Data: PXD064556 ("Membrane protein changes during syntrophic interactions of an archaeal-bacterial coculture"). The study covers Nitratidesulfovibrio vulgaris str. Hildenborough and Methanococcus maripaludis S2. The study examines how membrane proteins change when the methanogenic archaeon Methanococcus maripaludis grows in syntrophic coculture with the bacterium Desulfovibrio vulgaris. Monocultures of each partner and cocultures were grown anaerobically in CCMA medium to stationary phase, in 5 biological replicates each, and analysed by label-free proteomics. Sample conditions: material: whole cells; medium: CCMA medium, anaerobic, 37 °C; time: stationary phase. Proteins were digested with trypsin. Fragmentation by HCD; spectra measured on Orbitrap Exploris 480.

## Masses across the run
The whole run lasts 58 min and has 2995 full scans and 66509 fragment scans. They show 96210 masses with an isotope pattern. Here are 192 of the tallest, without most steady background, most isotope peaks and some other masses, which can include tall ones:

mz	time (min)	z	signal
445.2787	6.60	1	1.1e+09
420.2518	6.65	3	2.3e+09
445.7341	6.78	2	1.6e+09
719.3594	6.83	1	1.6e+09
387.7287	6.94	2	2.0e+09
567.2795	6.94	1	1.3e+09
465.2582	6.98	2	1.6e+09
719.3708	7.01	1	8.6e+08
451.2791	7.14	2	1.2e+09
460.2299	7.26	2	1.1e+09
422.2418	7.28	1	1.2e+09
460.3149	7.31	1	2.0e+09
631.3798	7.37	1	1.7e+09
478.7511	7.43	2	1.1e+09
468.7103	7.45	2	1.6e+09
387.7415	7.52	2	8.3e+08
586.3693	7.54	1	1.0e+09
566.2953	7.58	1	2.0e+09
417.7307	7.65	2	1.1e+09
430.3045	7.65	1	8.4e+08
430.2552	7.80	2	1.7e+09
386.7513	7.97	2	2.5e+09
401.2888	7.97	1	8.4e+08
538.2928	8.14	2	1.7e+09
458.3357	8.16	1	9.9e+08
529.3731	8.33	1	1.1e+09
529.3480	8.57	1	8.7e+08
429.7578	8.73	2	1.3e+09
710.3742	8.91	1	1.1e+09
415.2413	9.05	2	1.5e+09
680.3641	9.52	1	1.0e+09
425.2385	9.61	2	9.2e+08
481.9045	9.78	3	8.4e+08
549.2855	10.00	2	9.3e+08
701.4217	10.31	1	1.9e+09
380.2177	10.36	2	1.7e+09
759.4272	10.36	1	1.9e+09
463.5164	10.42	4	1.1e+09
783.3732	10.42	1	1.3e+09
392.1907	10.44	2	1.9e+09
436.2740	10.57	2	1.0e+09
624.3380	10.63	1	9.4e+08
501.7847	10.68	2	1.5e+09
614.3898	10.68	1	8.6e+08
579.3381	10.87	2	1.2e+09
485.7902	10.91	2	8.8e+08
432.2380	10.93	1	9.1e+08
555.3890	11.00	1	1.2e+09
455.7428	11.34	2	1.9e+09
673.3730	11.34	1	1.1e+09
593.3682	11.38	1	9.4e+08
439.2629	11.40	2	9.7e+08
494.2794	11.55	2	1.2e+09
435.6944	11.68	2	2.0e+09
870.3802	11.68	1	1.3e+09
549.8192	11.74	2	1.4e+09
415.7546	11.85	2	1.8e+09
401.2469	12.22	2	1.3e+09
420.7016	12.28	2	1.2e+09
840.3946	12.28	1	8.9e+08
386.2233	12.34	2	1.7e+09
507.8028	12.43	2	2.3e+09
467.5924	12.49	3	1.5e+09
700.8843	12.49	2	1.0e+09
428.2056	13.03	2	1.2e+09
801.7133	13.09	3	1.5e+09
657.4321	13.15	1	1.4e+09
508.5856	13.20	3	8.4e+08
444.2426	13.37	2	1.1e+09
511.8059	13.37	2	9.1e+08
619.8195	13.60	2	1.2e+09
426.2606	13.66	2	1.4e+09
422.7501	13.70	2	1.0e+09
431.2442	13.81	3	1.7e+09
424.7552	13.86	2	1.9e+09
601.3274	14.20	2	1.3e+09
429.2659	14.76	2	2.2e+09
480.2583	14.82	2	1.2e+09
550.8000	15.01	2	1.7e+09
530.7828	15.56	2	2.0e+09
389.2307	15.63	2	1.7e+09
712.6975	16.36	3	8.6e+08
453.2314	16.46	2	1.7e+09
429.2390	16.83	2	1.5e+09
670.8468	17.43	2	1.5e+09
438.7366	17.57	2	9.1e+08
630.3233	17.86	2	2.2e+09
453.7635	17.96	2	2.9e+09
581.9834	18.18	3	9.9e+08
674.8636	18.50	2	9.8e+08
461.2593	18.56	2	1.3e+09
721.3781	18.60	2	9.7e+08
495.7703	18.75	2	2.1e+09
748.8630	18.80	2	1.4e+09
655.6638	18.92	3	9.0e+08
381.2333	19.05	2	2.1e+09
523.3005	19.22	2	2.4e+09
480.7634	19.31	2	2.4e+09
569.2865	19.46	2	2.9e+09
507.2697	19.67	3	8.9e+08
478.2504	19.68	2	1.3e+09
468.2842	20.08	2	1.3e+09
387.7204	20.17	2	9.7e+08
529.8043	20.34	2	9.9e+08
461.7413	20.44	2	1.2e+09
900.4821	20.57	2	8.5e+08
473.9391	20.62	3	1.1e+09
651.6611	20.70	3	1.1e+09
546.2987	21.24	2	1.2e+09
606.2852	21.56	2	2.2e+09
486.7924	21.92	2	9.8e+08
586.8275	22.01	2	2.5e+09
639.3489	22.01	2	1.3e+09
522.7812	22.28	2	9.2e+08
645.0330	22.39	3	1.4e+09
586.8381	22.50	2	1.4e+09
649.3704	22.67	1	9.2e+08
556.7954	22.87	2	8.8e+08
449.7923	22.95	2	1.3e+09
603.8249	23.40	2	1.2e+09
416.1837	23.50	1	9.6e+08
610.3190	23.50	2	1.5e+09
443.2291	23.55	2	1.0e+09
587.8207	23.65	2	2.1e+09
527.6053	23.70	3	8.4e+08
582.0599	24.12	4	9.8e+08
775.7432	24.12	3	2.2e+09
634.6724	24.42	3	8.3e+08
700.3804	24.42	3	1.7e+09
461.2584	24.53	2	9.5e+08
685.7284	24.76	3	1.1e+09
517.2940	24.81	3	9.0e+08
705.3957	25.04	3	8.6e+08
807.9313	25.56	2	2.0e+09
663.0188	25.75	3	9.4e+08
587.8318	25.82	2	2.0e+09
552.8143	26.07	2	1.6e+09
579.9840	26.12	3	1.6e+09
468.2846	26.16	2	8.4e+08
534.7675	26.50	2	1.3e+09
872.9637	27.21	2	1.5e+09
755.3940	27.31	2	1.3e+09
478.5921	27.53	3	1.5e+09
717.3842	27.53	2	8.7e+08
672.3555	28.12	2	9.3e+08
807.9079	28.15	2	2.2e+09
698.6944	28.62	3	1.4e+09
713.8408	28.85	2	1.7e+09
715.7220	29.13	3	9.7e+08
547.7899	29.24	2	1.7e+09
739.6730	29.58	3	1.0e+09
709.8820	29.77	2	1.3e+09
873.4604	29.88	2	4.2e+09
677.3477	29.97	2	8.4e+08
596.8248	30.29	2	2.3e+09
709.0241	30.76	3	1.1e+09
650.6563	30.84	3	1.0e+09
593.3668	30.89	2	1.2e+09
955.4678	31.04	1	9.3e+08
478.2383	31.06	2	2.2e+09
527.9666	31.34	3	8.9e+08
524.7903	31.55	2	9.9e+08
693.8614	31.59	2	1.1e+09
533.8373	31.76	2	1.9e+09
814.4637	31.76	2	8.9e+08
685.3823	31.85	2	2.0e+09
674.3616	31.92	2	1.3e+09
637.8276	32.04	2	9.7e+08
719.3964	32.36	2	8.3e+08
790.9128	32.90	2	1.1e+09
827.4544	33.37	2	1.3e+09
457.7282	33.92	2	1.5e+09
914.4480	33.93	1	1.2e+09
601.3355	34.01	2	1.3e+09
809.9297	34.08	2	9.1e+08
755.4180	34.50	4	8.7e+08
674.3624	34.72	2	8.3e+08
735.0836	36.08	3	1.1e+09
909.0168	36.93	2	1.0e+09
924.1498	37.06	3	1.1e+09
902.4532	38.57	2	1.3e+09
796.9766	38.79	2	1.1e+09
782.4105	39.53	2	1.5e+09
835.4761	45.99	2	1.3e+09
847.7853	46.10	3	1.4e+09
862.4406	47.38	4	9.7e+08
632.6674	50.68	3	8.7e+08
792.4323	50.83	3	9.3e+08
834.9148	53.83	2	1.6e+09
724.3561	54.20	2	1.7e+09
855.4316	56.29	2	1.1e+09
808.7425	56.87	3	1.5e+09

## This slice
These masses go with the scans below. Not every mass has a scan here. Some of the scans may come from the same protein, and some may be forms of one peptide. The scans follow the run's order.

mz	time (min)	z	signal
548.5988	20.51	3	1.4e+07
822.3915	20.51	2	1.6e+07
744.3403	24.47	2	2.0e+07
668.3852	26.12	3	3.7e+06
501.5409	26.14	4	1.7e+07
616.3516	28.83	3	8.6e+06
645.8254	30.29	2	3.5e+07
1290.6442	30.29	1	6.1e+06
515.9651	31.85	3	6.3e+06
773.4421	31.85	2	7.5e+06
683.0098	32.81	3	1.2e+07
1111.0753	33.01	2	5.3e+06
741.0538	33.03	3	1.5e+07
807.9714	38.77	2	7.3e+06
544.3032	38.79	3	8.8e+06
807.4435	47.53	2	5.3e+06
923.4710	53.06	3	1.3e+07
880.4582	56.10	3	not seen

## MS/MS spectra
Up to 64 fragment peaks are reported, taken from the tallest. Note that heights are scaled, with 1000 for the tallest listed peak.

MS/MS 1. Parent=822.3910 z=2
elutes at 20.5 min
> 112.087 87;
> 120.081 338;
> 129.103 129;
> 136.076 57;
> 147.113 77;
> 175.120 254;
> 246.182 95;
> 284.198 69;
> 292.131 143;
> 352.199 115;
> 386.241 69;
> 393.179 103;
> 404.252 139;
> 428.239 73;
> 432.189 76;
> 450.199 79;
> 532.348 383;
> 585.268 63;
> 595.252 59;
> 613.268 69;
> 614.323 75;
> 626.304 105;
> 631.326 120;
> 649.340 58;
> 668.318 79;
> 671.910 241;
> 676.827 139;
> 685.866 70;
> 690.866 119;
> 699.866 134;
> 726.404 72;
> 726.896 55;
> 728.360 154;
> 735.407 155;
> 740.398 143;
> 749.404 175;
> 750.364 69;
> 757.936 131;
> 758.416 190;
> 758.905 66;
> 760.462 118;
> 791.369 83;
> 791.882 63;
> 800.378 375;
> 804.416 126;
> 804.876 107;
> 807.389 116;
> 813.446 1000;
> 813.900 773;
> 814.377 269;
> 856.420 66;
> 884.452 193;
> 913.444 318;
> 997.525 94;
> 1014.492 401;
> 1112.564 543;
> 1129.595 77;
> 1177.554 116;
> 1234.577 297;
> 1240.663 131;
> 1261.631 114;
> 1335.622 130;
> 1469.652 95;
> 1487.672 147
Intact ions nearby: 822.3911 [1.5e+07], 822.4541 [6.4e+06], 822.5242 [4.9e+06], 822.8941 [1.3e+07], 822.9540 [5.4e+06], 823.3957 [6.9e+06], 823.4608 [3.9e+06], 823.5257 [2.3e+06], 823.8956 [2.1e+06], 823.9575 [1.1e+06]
Putative peptide: SGFTGYTGQNWNRR
Assignment confidence: probable, 90%
Other candidates: n/a
From: Transcriptional regulator, CarD family (DVU_1572, Q72BR2, Nitratidesulfovibrio vulgaris)
Identified fragments: 112.087 Imm-R-NH3; 120.081 Imm-F; 136.076 Imm-Y; 175.120 y1; 292.131 b3; 393.179 b4; 428.239 y3-NH3; 432.189 b5-H2O; 450.199 b5; 585.268 a6; 595.252 b6-H2O; 613.268 b6; 614.323 y4-NH3; 626.304 y10^2; 668.318 y11-NH3^2; 676.827 y11^2; 728.360 y5-NH3; 750.364 y12^2; 856.420 y6-NH3; 913.444 y7-NH3; 1014.492 y8-NH3; 1177.554 y9-NH3; 1234.577 y10-NH3; 1335.622 y11-NH3; 1469.652 b13
Looks chimeric with: EGDVLRVDLDKGTVK [z=2] - 147.113 y1; 246.182 y2; 404.252 y4; 532.348 y5; 760.462 y7; 884.452 b8; 1112.564 b10; 1240.663 b11

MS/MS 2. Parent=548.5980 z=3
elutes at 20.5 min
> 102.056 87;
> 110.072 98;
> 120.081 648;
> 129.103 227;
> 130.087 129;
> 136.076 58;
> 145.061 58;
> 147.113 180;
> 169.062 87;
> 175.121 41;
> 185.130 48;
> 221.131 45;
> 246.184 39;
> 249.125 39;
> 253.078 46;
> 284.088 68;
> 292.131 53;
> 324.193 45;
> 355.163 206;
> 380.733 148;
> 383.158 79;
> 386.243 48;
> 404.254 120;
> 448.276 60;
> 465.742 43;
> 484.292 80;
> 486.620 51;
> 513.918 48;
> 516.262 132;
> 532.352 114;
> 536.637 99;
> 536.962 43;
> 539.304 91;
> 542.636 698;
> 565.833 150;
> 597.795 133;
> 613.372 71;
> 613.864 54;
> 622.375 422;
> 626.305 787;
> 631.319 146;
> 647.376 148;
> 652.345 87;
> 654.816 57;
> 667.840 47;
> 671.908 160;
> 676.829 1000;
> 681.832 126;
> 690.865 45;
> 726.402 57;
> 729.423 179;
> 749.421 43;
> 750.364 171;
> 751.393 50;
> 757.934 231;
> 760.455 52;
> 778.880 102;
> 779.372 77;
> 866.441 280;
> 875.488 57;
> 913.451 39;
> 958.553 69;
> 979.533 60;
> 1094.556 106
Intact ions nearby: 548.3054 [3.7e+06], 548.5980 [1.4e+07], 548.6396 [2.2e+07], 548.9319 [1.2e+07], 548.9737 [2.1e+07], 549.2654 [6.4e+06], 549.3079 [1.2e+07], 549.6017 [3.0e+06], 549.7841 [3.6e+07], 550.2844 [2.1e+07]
Same neutral mass as scan 1, at another charge and at about the same time. Recurring here: that scan's b3, y1, y10^2, y11^2 and y12^2.
Putative peptide: SGFTGYTGQNWNRR
Assignment confidence: confident, 99%
Other candidates: n/a
From: Transcriptional regulator, CarD family (DVU_1572, Q72BR2, Nitratidesulfovibrio vulgaris)
Identified fragments: 120.081 Imm-F; 136.076 Imm-Y; 145.061 b2; 175.121 y1; 292.131 b3; 465.742 y7^2; 516.262 y8^2; 597.795 y9^2; 626.305 y10^2; 676.829 y11^2; 750.364 y12^2; 778.880 y13^2; 913.451 y7-NH3
Looks chimeric with: EGDVLRVDLDKGTVK [z=3] - 147.113 y1; 246.184 y2; 404.254 y4; 532.352 y5; 647.376 y6; 760.455 y7; 875.488 y8

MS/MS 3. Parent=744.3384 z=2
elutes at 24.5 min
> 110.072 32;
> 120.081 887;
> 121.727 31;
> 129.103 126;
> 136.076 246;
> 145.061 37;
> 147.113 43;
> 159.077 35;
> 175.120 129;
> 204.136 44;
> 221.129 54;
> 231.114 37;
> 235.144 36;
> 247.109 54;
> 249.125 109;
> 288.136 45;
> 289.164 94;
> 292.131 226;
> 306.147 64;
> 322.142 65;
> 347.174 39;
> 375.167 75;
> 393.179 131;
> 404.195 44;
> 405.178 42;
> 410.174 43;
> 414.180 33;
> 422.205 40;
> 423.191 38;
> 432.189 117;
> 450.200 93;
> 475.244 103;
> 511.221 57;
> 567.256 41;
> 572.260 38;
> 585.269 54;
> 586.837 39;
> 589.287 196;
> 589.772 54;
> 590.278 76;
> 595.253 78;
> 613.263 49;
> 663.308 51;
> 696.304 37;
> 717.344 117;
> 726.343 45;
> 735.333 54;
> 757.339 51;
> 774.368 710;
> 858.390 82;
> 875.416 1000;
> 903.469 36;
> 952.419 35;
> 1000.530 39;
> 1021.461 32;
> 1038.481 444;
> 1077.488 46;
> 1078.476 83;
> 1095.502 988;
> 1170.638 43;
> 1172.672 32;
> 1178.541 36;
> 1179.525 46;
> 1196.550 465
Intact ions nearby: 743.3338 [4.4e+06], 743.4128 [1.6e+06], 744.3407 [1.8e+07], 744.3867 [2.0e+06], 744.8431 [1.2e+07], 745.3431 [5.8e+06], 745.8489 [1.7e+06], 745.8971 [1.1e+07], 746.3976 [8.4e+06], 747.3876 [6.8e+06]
Against scan 1, this peptide measures about 156.11 Da lighter. The peaks in common include scan 1's b3, b4, b5, b6 and y1.
Putative peptide: SGFTGYTGQNWNR
Assignment confidence: confident, 99%
Other candidates: n/a
From: Transcriptional regulator, CarD family (DVU_1572, Q72BR2, Nitratidesulfovibrio vulgaris)
Identified fragments: 120.081 Imm-F; 136.076 Imm-Y; 145.061 b2; 159.077 internal-TG; 175.120 y1; 221.129 internal-FT-CO; 231.114 internal-FT-H2O; 249.125 internal-FT; 288.136 internal-GFT-H2O; 289.164 y2; 292.131 b3; 306.147 internal-GFT; 322.142 internal-TGY; 375.167 b4-H2O; 393.179 b4; 422.205 a5; 423.191 internal-TGYT; 432.189 b5-H2O; 450.200 b5; 475.244 y3; 572.260 y4-NH3; 585.269 a6; 589.287 y4; 589.772 y10-H2O^2; 590.278 y10-H2O^2 isotope; 595.253 b6-H2O; 613.263 b6; 663.308 y11-H2O^2; 696.304 b7-H2O; 717.344 y5; 735.333 parent-H2O^2; 757.339 y6-NH3; 774.368 y6; 858.390 y7-NH3; 875.416 y7; 1021.461 y8-NH3; 1038.481 y8; 1077.488 y9-H2O; 1078.476 y9-NH3; 1095.502 y9; 1178.541 y10-H2O; 1179.525 y10-NH3; 1196.550 y10

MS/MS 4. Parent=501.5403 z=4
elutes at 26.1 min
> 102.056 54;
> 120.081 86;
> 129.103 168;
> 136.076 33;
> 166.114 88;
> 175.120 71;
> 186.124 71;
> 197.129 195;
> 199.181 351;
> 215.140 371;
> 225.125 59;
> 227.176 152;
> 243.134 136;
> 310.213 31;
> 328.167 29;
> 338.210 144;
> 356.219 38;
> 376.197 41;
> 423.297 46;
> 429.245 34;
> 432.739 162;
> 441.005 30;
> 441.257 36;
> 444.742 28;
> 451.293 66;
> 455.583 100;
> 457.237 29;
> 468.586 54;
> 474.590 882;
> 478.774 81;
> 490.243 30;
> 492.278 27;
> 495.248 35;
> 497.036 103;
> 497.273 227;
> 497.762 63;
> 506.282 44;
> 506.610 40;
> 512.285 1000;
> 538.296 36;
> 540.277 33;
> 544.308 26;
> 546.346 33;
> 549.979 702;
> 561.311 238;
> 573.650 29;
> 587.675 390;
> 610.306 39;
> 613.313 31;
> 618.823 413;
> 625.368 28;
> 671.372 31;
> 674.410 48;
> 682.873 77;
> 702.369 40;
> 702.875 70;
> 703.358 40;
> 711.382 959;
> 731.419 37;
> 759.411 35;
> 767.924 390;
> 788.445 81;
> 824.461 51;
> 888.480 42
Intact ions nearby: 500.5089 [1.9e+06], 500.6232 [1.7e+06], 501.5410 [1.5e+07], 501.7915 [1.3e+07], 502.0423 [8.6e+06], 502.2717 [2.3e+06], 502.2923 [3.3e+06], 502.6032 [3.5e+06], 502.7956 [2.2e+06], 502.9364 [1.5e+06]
Putative peptide: ELLLIGKDKELSFGERR
Assignment confidence: confident, 99%
Other candidates: n/a
From: Transcriptional regulator, CarD family (DVU_1572, Q72BR2, Nitratidesulfovibrio vulgaris)
Identified fragments: 102.056 a1; 120.081 Imm-F; 166.114 y2^2; 175.120 y1; 186.124 internal-GK; 199.181 internal-LL-CO; 215.140 a2; 225.125 b2-H2O; 227.176 internal-LL; 243.134 b2; 338.210 b3-H2O; 356.219 b3; 376.197 y6^2; 429.245 internal-GKDK; 432.739 y7^2; 441.005 y15^4; 441.257 y15^4 isotope; 451.293 b4-H2O; 455.583 y11^3; 474.590 y12^3; 490.243 internal-FGER; 497.036 parent-H2O^4; 512.285 y13^3; 549.979 y14^3; 561.311 y9^2; 587.675 y15^3; 610.306 y10-NH3^2; 618.823 y10^2; 625.368 y16^3; 682.873 y11^2; 702.369 y12-H2O^2; 711.382 y12^2; 759.411 y13-NH3^2; 767.924 y13^2; 824.461 y14^2

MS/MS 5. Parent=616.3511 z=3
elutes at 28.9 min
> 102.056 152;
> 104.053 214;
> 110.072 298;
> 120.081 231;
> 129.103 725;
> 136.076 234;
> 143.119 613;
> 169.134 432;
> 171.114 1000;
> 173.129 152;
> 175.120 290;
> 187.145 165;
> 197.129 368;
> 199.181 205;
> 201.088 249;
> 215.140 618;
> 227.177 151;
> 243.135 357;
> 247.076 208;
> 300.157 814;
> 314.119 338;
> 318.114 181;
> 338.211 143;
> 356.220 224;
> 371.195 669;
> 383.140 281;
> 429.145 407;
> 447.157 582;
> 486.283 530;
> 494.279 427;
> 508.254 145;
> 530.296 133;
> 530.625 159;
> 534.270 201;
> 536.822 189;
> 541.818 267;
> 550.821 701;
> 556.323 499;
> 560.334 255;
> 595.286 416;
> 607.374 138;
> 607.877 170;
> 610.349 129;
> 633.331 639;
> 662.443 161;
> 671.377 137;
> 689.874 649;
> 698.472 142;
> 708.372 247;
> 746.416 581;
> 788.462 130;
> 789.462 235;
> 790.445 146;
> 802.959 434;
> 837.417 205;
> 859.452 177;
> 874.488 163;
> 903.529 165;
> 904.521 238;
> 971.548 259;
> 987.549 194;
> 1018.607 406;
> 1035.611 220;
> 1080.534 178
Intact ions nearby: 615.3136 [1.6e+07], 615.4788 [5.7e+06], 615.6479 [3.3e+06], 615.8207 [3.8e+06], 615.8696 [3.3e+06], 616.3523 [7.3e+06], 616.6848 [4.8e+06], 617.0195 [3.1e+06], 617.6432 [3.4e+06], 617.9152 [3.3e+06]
Compared with scan 4, the neutral mass is about 156.10 Da lighter. The peaks in common include that scan's b2, b3 and y1. Shifted by that mass, divided by the ion's charge: scan 4's y12^2 to 633.331 (y11^2 here), y13^2 to 689.874 (y12^2 here), y14^2 to 746.416 (y13^2 here).
Putative peptide: ELLLIGKDKELSFGER
Assignment confidence: confident, 99%
Other candidates: n/a
From: Transcriptional regulator, CarD family (DVU_1572, Q72BR2, Nitratidesulfovibrio vulgaris)
Identified fragments: 102.056 a1; 120.081 Imm-F; 175.120 y1; 215.140 a2; 243.135 b2; 338.211 b3-H2O; 356.220 b3; 508.254 y4; 595.286 y5; 610.349 parent-H2O^3; 633.331 y11^2; 689.874 y12^2; 708.372 y6; 746.416 y13^2; 802.959 y14^2; 837.417 y7; 1080.534 y9

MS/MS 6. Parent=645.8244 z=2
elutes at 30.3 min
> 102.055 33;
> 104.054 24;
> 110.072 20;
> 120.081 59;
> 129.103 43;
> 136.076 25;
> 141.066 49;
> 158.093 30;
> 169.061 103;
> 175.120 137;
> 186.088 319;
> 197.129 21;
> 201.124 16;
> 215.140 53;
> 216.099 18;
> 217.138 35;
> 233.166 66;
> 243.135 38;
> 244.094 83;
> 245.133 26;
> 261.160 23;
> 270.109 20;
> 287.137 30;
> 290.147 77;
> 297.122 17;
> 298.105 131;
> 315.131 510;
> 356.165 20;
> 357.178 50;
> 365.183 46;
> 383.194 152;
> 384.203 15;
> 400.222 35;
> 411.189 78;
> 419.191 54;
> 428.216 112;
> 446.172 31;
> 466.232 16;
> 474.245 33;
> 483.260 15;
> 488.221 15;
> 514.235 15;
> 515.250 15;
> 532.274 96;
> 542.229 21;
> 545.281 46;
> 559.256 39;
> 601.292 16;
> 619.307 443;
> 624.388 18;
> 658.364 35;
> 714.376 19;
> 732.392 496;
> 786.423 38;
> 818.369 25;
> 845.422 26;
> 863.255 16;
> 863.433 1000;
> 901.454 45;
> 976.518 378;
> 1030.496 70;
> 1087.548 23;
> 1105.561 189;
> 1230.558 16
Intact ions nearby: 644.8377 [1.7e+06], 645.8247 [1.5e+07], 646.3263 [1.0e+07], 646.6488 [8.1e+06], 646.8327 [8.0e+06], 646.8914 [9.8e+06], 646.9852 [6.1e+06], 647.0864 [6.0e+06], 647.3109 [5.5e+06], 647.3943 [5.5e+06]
Putative peptide: ANEIMLSLEDR
Assignment confidence: confident, 99%
Other candidates: n/a
From: Transcriptional regulator, CarD family (DVU_1572, Q72BR2, Nitratidesulfovibrio vulgaris)
Identified fragments: 102.055 Imm-E; 104.054 Imm-M; 158.093 a2; 169.061 b2-NH3; 175.120 y1; 186.088 b2; 201.124 internal-LS; 215.140 internal-EI-CO; 216.099 internal-NE-CO; 217.138 internal-IM-CO; 243.135 internal-EI; 244.094 internal-NE; 245.133 internal-IM; 287.137 a3; 290.147 y2; 297.122 b3-H2O; 298.105 b3-NH3; 315.131 b3; 357.178 internal-NEI; 400.222 a4; 411.189 b4-NH3; 419.191 y3; 428.216 b4; 488.221 internal-NEIM; 515.250 y4-NH3; 532.274 y4; 542.229 b5-NH3; 559.256 b5; 601.292 y5-H2O; 619.307 y5; 714.376 y6-H2O; 732.392 y6; 845.422 y7-H2O; 863.433 y7; 976.518 y8; 1087.548 y9-H2O; 1105.561 y9

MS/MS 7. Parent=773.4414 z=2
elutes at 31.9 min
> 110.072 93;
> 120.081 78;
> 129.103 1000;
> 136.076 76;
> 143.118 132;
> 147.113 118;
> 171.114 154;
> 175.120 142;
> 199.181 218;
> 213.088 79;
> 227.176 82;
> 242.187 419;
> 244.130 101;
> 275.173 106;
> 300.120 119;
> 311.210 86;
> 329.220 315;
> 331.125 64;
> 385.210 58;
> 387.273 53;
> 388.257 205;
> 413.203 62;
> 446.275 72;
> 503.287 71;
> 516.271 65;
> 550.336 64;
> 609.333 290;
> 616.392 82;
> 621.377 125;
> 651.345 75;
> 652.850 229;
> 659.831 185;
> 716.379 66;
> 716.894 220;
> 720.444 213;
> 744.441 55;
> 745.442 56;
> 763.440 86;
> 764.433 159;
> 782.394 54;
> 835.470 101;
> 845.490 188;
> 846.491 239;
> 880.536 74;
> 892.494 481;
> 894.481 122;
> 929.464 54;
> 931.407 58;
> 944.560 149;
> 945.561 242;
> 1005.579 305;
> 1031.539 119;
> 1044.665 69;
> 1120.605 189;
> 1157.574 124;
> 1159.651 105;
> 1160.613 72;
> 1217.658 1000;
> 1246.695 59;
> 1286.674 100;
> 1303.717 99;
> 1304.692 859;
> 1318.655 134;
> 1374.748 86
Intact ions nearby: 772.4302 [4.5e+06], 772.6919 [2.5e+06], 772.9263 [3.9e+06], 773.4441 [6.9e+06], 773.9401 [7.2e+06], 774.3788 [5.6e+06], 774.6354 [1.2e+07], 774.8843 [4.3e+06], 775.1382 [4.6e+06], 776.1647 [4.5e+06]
Putative peptide: LKSPDLGDVAYVLR
Assignment confidence: confident, 99%
Other candidates: n/a
From: Transcriptional regulator, CarD family (DVU_1572, Q72BR2, Nitratidesulfovibrio vulgaris)
Identified fragments: 136.076 Imm-Y; 143.118 internal-LG-CO; 171.114 internal-LG; 175.120 y1; 213.088 internal-PD; 242.187 b2; 300.120 internal-SPD; 311.210 b3-H2O; 329.220 b3; 385.210 internal-LGDV; 387.273 y3; 413.203 internal-SPDL; 550.336 y4; 609.333 y11^2; 621.377 y5; 652.850 y12^2; 716.894 y13^2; 720.444 y6; 764.433 parent-H2O^2; 835.470 y7; 892.494 y8; 1005.579 y9; 1120.605 y10; 1217.658 y11; 1286.674 y12-H2O; 1304.692 y12
Looks chimeric with: LISAEHMFIDIGAK [z=2] - 147.113 y1; 227.176 b2; 275.173 y3; 388.257 y4; 503.287 y5; 651.345 b6; 763.440 y7; 782.394 b7; 894.481 y8; 929.464 b8; 1031.539 y9; 1157.574 b10; 1318.655 y12

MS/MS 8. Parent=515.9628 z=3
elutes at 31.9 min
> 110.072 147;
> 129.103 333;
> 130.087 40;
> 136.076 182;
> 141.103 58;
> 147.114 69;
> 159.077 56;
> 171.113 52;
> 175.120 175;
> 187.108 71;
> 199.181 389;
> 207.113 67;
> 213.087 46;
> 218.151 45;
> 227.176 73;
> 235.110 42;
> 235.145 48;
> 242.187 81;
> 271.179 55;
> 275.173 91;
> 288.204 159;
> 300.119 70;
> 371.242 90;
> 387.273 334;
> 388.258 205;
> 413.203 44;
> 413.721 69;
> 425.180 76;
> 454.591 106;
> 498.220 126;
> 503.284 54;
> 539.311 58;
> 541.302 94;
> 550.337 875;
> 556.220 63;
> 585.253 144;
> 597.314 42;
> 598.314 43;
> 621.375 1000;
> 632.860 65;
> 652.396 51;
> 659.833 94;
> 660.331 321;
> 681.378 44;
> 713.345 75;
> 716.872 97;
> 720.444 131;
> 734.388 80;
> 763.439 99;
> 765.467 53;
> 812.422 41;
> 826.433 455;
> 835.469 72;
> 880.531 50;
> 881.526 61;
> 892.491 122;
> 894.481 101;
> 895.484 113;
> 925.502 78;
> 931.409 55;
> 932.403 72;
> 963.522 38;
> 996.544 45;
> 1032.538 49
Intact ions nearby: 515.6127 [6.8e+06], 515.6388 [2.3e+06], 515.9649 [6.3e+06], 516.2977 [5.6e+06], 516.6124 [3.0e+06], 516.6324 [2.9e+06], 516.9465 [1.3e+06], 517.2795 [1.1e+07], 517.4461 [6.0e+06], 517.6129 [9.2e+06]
The same neutral mass as scan 7, in a different charge state and at about the same time. Shared peaks include that scan's b2, y1, y3, y4, y5, y6, y7 and y8.
Putative peptide: LKSPDLGDVAYVLR
Assignment confidence: confident, 99%
Other candidates: n/a
From: Transcriptional regulator, CarD family (DVU_1572, Q72BR2, Nitratidesulfovibrio vulgaris)
Identified fragments: 136.076 Imm-Y; 171.113 internal-LG; 175.120 y1; 207.113 internal-AY-CO; 213.087 internal-PD; 235.110 internal-AY; 242.187 b2; 271.179 y2-NH3; 288.204 y2; 300.119 internal-SPD; 387.273 y3; 413.203 internal-SPDL; 413.721 b8^2; 498.220 internal-PDLGD; 541.302 b5; 550.337 y4; 621.375 y5; 720.444 y6; 826.433 b8; 835.469 y7; 892.491 y8; 925.502 b9; 996.544 b10
Looks chimeric with: LISAEHMFIDIGAK [z=3] - 147.114 y1; 218.151 y2; 227.176 b2; 275.173 y3; 388.258 y4; 503.284 y5; 763.439 y7; 894.481 y8

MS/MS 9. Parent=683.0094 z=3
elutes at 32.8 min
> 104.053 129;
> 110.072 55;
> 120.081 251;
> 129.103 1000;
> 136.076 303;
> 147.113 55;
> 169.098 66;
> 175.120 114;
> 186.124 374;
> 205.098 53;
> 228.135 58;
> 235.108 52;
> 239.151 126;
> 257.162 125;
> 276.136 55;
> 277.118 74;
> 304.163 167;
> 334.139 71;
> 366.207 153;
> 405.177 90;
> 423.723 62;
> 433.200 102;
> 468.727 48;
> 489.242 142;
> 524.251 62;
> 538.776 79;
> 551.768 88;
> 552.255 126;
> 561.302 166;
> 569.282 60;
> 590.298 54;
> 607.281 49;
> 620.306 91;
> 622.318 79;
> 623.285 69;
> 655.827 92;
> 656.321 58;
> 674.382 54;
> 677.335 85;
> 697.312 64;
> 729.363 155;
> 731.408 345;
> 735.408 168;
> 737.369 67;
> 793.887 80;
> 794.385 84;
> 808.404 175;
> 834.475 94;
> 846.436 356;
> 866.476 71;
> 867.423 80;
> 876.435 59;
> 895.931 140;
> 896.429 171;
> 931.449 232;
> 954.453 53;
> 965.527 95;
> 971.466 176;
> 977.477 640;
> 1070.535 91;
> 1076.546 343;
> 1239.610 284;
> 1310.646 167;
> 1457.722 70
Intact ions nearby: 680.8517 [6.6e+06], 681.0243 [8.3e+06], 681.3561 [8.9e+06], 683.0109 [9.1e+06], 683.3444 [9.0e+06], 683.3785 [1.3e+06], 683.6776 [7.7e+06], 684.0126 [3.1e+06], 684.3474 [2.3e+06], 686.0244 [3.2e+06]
Putative peptide: GKAGFEFAYVMDGLKEER
Assignment confidence: confident, 99%
Other candidates: n/a
From: Elongation factor 1-alpha (tuf, Q6LXI1, Methanococcus maripaludis)
Identified fragments: 104.053 Imm-M; 120.081 Imm-F; 136.076 Imm-Y; 169.098 b2-NH3; 175.120 y1; 186.124 b2; 205.098 internal-GF; 235.108 internal-AY; 239.151 b3-H2O; 257.162 b3; 276.136 internal-AGF; 277.118 internal-FE; 304.163 y2; 334.139 internal-GFE; 366.207 y6^2; 405.177 internal-AGFE; 423.723 y7^2; 489.242 y8^2; 538.776 y9^2; 561.302 y4; 590.298 b6; 620.306 y10^2; 655.827 y11^2; 674.382 y5; 677.335 parent-NH3^3; 729.363 y12^2; 731.408 y6; 737.369 b7; 793.887 y13^2; 794.385 y13^2 isotope; 808.404 b8; 846.436 y7; 867.423 y14^2; 895.931 y15^2; 896.429 y15^2 isotope; 931.449 y16^2; 971.466 b9; 977.477 y8; 1070.535 b10; 1076.546 y9; 1239.610 y10; 1310.646 y11; 1457.722 y12
Looks chimeric with: MFRFDKEQMVIEFAGAK [z=3] - 147.113 y1; 697.312 b5; 735.408 y7; 834.475 y8; 954.453 b7

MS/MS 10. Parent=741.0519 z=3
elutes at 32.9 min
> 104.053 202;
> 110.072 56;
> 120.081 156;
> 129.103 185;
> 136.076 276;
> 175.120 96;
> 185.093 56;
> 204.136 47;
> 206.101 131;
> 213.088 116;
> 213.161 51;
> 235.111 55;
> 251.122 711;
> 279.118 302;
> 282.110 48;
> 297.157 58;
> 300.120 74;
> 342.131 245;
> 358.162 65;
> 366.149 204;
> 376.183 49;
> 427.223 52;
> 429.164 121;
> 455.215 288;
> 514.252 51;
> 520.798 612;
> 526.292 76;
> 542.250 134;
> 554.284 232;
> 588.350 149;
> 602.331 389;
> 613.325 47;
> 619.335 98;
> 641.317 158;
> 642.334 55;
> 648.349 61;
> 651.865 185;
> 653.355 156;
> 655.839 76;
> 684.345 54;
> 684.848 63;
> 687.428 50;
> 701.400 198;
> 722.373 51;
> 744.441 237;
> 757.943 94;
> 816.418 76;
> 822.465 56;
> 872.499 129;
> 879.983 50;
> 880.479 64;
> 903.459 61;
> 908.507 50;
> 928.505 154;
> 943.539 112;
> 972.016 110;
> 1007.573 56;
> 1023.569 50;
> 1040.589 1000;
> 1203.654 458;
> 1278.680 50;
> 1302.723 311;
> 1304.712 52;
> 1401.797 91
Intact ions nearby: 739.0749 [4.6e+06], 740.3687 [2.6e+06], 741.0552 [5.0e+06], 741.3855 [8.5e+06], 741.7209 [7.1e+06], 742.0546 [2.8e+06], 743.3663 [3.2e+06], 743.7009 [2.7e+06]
Putative peptide: MFSPDELVVYPAQGVGKVER
Assignment confidence: confident, 99%
Other candidates: n/a
From: Transcriptional regulator, CarD family (DVU_1572, Q72BR2, Nitratidesulfovibrio vulgaris)
Identified fragments: 104.053 Imm-M; 120.081 Imm-F; 136.076 Imm-Y; 175.120 y1; 185.093 internal-SP; 213.088 internal-PD; 213.161 internal-LV; 235.111 internal-FS; 251.122 a2; 279.118 b2; 282.110 internal-SPD-H2O; 297.157 internal-PAQ; 300.120 internal-SPD; 342.131 internal-PDE; 358.162 internal-DEL; 366.149 b3; 429.164 internal-SPDE; 455.215 internal-PDEL; 520.798 y10^2; 554.284 internal-PDELV; 588.350 y5; 602.331 y11^2; 619.335 y17^3; 648.349 y18^3; 651.865 y12^2; 653.355 internal-PDELVV; 701.400 y13^2; 744.441 y7; 757.943 y14^2; 822.465 y15^2; 872.499 y8; 879.983 y16^2; 880.479 y16^2 isotope; 928.505 y17^2; 943.539 y9; 972.016 y18^2; 1023.569 y10-NH3; 1040.589 y10; 1203.654 y11; 1302.723 y12; 1401.797 y13

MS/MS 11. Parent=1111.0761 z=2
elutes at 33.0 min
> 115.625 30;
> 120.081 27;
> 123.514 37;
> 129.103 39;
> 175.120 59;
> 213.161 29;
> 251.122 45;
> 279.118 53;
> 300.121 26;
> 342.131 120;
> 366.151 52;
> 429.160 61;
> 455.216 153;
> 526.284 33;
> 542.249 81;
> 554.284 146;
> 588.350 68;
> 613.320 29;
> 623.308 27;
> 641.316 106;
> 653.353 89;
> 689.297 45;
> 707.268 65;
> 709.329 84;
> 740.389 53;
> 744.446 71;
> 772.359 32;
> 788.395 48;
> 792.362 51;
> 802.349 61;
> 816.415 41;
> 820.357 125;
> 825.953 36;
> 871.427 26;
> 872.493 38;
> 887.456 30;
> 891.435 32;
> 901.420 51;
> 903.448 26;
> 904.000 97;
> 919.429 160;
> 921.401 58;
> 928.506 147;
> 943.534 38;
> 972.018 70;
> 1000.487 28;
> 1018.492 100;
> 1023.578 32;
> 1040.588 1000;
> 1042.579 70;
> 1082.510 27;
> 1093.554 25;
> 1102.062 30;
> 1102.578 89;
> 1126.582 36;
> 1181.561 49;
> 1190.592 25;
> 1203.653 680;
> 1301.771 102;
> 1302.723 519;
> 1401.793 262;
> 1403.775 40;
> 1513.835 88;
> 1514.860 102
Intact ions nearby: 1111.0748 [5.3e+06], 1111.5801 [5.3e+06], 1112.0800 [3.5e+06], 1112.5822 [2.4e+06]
The same neutral mass as scan 10, at another charge and at about the same time. Recurring here: that scan's y8, y9, y10, y11, y12, y13, y17^2 and y18^2.
Putative peptide: MFSPDELVVYPAQGVGKVER
Assignment confidence: confident, 99%
Other candidates: n/a
From: Transcriptional regulator, CarD family (DVU_1572, Q72BR2, Nitratidesulfovibrio vulgaris)
Identified fragments: 120.081 Imm-F; 175.120 y1; 213.161 internal-LV; 251.122 a2; 279.118 b2; 300.121 internal-SPD; 342.131 internal-PDE; 366.151 b3; 429.160 internal-SPDE; 455.216 internal-PDEL; 554.284 internal-PDELV; 588.350 y5; 653.353 internal-PDELVV; 707.268 b6; 744.446 y7; 792.362 a7; 802.349 b7-H2O; 820.357 b7; 872.493 y8; 891.435 a8; 901.420 b8-H2O; 919.429 b8; 928.506 y17^2; 943.534 y9; 972.018 y18^2; 1000.487 b9-H2O; 1018.492 b9; 1040.588 y10; 1102.062 parent-H2O^2; 1181.561 b10; 1203.653 y11; 1302.723 y12; 1401.793 y13; 1514.860 y14

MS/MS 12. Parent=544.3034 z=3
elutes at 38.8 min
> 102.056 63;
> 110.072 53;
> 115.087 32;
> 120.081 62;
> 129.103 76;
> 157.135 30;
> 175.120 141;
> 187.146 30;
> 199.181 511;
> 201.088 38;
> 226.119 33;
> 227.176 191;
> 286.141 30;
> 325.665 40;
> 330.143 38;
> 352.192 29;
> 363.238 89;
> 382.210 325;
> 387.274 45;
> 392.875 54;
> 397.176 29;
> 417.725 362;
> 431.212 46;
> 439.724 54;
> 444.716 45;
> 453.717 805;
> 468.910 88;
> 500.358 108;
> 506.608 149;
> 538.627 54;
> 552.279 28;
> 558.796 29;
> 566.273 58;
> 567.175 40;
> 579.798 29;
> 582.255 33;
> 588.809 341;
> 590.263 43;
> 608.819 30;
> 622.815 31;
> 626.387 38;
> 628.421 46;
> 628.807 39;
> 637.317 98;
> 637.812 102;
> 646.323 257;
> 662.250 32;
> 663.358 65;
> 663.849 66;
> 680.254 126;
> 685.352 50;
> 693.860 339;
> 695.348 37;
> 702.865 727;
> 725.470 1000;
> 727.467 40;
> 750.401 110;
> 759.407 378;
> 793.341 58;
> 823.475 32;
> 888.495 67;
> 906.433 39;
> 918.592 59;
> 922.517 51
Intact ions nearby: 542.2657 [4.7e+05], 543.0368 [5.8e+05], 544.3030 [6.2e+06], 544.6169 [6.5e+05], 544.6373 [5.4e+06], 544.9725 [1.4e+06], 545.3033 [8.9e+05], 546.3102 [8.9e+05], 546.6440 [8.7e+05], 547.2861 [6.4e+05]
Putative peptide: LLLDGGAIDPQLIVR with a calcium ion in place of two protons (+37.947 Da) (unlocalised)
Assignment confidence: probable, 90%
Other candidates: n/a
From: Elongation factor 1-alpha (tuf, Q6LXI1, Methanococcus maripaludis)
Identified fragments: 175.120 y1; 199.181 a2; 226.119 internal-PQ; 227.176 b2; 286.141 internal-LDG; 363.238 y6^2; 387.274 y3; 431.212 y7-NH3^2; 439.724 y7^2; 468.910 y13^3; 500.358 y4; 506.608 y14^3; 538.627 parent-NH3^3; 579.798 y11-H2O^2; 588.809 y11^2; 628.421 y5; 637.317 y12-H2O^2; 637.812 y12-NH3^2; 646.323 y12^2; 693.860 y13-H2O^2; 702.865 y13^2; 725.470 y6; 750.401 y14-H2O^2; 759.407 y14^2; 906.433 b9

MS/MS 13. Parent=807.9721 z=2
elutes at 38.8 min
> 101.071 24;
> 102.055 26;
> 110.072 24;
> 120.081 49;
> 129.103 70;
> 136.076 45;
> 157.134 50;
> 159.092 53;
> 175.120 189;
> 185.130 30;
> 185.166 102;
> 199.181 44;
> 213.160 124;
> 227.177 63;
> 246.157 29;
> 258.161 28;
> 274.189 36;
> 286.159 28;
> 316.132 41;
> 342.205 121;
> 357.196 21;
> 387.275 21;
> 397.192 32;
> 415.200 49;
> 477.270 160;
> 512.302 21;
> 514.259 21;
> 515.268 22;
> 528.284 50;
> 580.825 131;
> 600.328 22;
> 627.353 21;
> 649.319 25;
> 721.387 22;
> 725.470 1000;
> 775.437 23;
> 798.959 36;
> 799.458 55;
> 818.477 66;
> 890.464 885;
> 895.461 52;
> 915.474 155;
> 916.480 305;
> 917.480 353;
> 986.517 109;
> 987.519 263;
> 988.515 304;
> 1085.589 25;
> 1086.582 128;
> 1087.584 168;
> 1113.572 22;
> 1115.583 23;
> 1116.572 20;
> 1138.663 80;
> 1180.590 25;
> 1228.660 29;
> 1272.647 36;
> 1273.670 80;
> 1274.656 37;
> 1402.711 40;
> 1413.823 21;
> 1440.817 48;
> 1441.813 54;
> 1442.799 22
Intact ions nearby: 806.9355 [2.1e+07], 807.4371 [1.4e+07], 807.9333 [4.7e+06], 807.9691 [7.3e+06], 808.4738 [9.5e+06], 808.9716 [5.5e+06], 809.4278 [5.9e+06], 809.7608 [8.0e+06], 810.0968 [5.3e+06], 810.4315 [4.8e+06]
Compared with scan 12, the neutral mass is about 15.96 Da lighter. The peaks in common include scan 12's b2, y1, y3 and y6. Shifted by that mass: scan 12's b9 to 890.464.
Putative peptide: LLLDGGAIDPQLIVR + a sodium ion in place of a proton (+21.982 Da) (site open)
Assignment confidence: probable, 90%
Other candidates: n/a
From: Elongation factor 1-alpha (tuf, Q6LXI1, Methanococcus maripaludis)
Identified fragments: 101.071 Imm-Q; 157.134 internal-AI-CO; 175.120 y1; 185.130 internal-AI; 185.166 internal-IV-CO; 199.181 a2; 213.160 internal-IV; 227.177 b2; 274.189 y2; 387.275 y3; 477.270 b4; 725.470 y6; 775.437 b8; 798.959 parent-H2O^2; 799.458 parent-NH3^2; 890.464 b9; 987.519 b10; 988.515 b10 isotope; 1087.584 a11; 1115.583 b11; 1138.663 y11; 1228.660 b12; 1440.817 b14; 1441.813 b14 isotope

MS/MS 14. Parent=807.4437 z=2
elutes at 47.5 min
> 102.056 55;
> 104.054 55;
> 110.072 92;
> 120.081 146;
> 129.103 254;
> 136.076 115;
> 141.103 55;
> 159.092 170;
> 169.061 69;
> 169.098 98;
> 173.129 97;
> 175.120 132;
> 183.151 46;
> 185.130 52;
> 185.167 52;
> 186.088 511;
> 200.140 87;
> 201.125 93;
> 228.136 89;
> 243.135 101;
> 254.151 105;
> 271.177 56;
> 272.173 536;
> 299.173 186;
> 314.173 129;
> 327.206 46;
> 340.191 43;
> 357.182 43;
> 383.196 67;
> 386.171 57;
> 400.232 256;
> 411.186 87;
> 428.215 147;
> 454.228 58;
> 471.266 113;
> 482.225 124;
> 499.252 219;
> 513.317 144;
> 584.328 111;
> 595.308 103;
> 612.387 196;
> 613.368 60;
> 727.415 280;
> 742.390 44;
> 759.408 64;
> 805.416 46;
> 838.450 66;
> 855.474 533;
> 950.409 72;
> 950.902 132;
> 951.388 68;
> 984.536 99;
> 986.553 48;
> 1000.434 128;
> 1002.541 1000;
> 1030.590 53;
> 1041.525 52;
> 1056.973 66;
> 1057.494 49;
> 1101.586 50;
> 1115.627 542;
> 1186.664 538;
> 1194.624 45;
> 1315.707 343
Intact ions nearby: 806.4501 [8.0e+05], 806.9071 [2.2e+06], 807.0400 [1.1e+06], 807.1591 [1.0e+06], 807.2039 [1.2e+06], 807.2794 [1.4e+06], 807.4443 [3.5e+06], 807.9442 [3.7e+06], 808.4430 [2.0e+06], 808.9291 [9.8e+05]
Putative peptide: ANIEALFQDVLQPR
Assignment confidence: confident, 99%
Other candidates: n/a
From: Transcriptional regulator, CarD family (DVU_1572, Q72BR2, Nitratidesulfovibrio vulgaris)
Identified fragments: 102.056 Imm-E; 120.081 Imm-F; 169.061 b2-NH3; 175.120 y1; 185.130 internal-AL; 186.088 b2; 200.140 internal-NI-CO; 228.136 internal-NI; 243.135 internal-IE; 271.177 a3; 272.173 y2; 299.173 b3; 314.173 internal-IEA; 400.232 y3; 411.186 b4-NH3; 428.215 b4; 482.225 b5-NH3; 499.252 b5; 513.317 y4; 595.308 b6-NH3; 612.387 y5; 727.415 y6; 759.408 b7; 838.450 y7-NH3; 855.474 y7; 984.536 y8-H2O; 1002.541 y8; 1115.627 y9; 1186.664 y10; 1315.707 y11

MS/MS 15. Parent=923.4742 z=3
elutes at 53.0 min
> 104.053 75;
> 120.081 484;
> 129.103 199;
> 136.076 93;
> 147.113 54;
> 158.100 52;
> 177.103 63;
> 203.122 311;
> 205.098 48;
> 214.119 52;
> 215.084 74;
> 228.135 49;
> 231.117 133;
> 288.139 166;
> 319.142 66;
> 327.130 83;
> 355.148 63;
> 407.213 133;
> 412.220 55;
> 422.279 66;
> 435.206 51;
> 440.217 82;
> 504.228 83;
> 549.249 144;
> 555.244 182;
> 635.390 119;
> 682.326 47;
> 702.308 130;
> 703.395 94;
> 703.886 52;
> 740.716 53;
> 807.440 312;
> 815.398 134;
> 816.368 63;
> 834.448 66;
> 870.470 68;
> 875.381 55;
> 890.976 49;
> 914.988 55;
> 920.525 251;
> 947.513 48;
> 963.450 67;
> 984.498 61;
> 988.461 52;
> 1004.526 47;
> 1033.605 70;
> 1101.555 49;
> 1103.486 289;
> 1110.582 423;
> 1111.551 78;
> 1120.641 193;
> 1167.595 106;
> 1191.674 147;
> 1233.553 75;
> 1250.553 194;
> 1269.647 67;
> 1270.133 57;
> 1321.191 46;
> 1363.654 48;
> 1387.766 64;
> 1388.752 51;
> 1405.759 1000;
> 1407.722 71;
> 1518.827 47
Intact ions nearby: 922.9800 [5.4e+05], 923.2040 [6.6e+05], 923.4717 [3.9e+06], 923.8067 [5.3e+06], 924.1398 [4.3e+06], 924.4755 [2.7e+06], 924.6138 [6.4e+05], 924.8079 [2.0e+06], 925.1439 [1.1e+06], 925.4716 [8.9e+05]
Putative peptide: MVGFNPDNITFVPVASLHGDNVFKK + a sodium ion in place of a proton (+21.982 Da) (site open)
Assignment confidence: possible, 40%
Other candidates: n/a
From: a variant or close relative of Elongation factor 1-alpha (tuf, Q6LXI1, Methanococcus maripaludis), if the peptide is right
Identified fragments: 104.053 Imm-M; 120.081 Imm-F; 129.103 y1-H2O; 147.113 y1; 203.122 a2; 231.117 b2; 288.139 b3; 319.142 internal-GFN; 327.130 internal-NPD; 407.213 a4; 422.279 y3; 435.206 b4; 440.217 internal-PDNI; 549.249 b5; 635.390 y5; 875.381 b8; 890.976 y16^2; 947.513 y17^2; 988.461 b9; 1004.526 y18^2; 1110.582 y20^2; 1167.595 y21^2; 1269.647 y23^2

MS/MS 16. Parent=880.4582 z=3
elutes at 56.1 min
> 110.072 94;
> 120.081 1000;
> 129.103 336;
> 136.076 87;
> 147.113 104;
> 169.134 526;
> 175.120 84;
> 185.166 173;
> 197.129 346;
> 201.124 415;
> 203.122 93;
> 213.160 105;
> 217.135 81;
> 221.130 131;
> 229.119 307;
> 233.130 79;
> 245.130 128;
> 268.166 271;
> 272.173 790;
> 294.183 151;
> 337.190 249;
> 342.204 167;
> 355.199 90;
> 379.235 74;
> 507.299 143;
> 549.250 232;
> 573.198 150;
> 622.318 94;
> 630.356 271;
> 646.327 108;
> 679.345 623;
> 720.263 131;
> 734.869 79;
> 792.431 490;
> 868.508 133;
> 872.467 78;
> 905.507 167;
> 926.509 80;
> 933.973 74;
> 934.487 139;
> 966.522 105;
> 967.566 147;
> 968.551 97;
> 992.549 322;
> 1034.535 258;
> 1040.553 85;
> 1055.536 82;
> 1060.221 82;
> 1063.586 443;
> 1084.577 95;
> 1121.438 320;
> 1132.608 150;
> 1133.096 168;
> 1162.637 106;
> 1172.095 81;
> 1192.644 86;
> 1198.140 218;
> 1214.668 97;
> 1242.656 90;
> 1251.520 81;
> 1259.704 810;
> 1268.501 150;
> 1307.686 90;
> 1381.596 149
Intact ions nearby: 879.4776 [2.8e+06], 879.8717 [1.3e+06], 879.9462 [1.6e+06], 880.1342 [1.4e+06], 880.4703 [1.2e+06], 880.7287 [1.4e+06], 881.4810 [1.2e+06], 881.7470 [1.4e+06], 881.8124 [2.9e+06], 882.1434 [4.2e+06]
Putative peptide: MVGFNP[+15.9949]DNINFIPVASLLGDNVFK isolated at M+2
Assignment confidence: likely, 80%
Other candidates: M[+15.9949]VGFNPDNINFIPVASLLGDNVFK isolated at M+2 (unlikely, 15%)
From: a variant or close relative of Elongation factor 1-alpha (tuf, Q6LXI1, Methanococcus maripaludis)
Identified fragments under the best match: 120.081 Imm-F; 129.103 y1-H2O; 147.113 y1; 197.129 y3^2; 201.124 internal-SL; 203.122 a2; 268.166 internal-PVA; 294.183 y2; 355.199 internal-PVAS; 507.299 y4; 549.250 b5; 622.318 y5; 630.356 y12^2; 679.345 y6; 792.431 y7; 905.507 y8; 992.549 y9; 1063.586 y10; 1162.637 y11; 1242.656 y12-NH3; 1259.704 y12

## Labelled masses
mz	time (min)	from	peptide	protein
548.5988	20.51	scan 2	SGFTGYTGQNWNRR	Transcriptional regulator, CarD family (Q72BR2)
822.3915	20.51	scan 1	SGFTGYTGQNWNRR	Transcriptional regulator, CarD family (Q72BR2)
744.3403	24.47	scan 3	SGFTGYTGQNWNR	Transcriptional regulator, CarD family (Q72BR2)
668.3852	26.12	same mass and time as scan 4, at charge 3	ELLLIGKDKELSFGERR	Transcriptional regulator, CarD family (Q72BR2)
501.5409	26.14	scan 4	ELLLIGKDKELSFGERR	Transcriptional regulator, CarD family (Q72BR2)
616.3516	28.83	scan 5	ELLLIGKDKELSFGER	Transcriptional regulator, CarD family (Q72BR2)
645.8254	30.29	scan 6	ANEIMLSLEDR	Transcriptional regulator, CarD family (Q72BR2)
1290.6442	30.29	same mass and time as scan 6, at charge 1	ANEIMLSLEDR	Transcriptional regulator, CarD family (Q72BR2)
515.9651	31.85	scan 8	LKSPDLGDVAYVLR	Transcriptional regulator, CarD family (Q72BR2)
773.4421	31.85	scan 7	LKSPDLGDVAYVLR	Transcriptional regulator, CarD family (Q72BR2)
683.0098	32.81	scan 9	GKAGFEFAYVMDGLKEER	tuf
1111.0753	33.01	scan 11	MFSPDELVVYPAQGVGKVER	Transcriptional regulator, CarD family (Q72BR2)
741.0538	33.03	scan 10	MFSPDELVVYPAQGVGKVER	Transcriptional regulator, CarD family (Q72BR2)
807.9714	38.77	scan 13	LLLDGGAIDPQLIVR, carrying a sodium ion in place of a proton (+21.982 Da) at an undetermined site	tuf
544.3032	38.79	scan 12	LLLDGGAIDPQLIVR + a calcium ion in place of two protons (+37.947 Da) (site open)	tuf
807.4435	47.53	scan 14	ANIEALFQDVLQPR	Transcriptional regulator, CarD family (Q72BR2)
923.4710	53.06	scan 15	MVGFNPDNITFVPVASLHGDNVFKK + a sodium ion in place of a proton (+21.982 Da) (site open) (only a guess)	a variant or close relative of tuf, if the peptide is right
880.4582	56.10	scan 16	MVGFNP[+15.9949]DNINFIPVASLLGDNVFK isolated at M+2 (site uncertain)	a variant or close relative of tuf

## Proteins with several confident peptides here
- Scans 1, 2, 3, 4, 5, 6, 7, 8, 10, 11 and 14: 8 peptides of Transcriptional regulator, CarD family (DVU_1572, Q72BR2, Nitratidesulfovibrio vulgaris). These scans cover residues 1-20, 66-90, 98-128 and 154-167 of its 171 residues.
- Scans 9, 12, 13 and 16: 3 peptides of Elongation factor 1-alpha (tuf, Q6LXI1, Methanococcus maripaludis) or of its close relatives. Scan 15 may belong here too.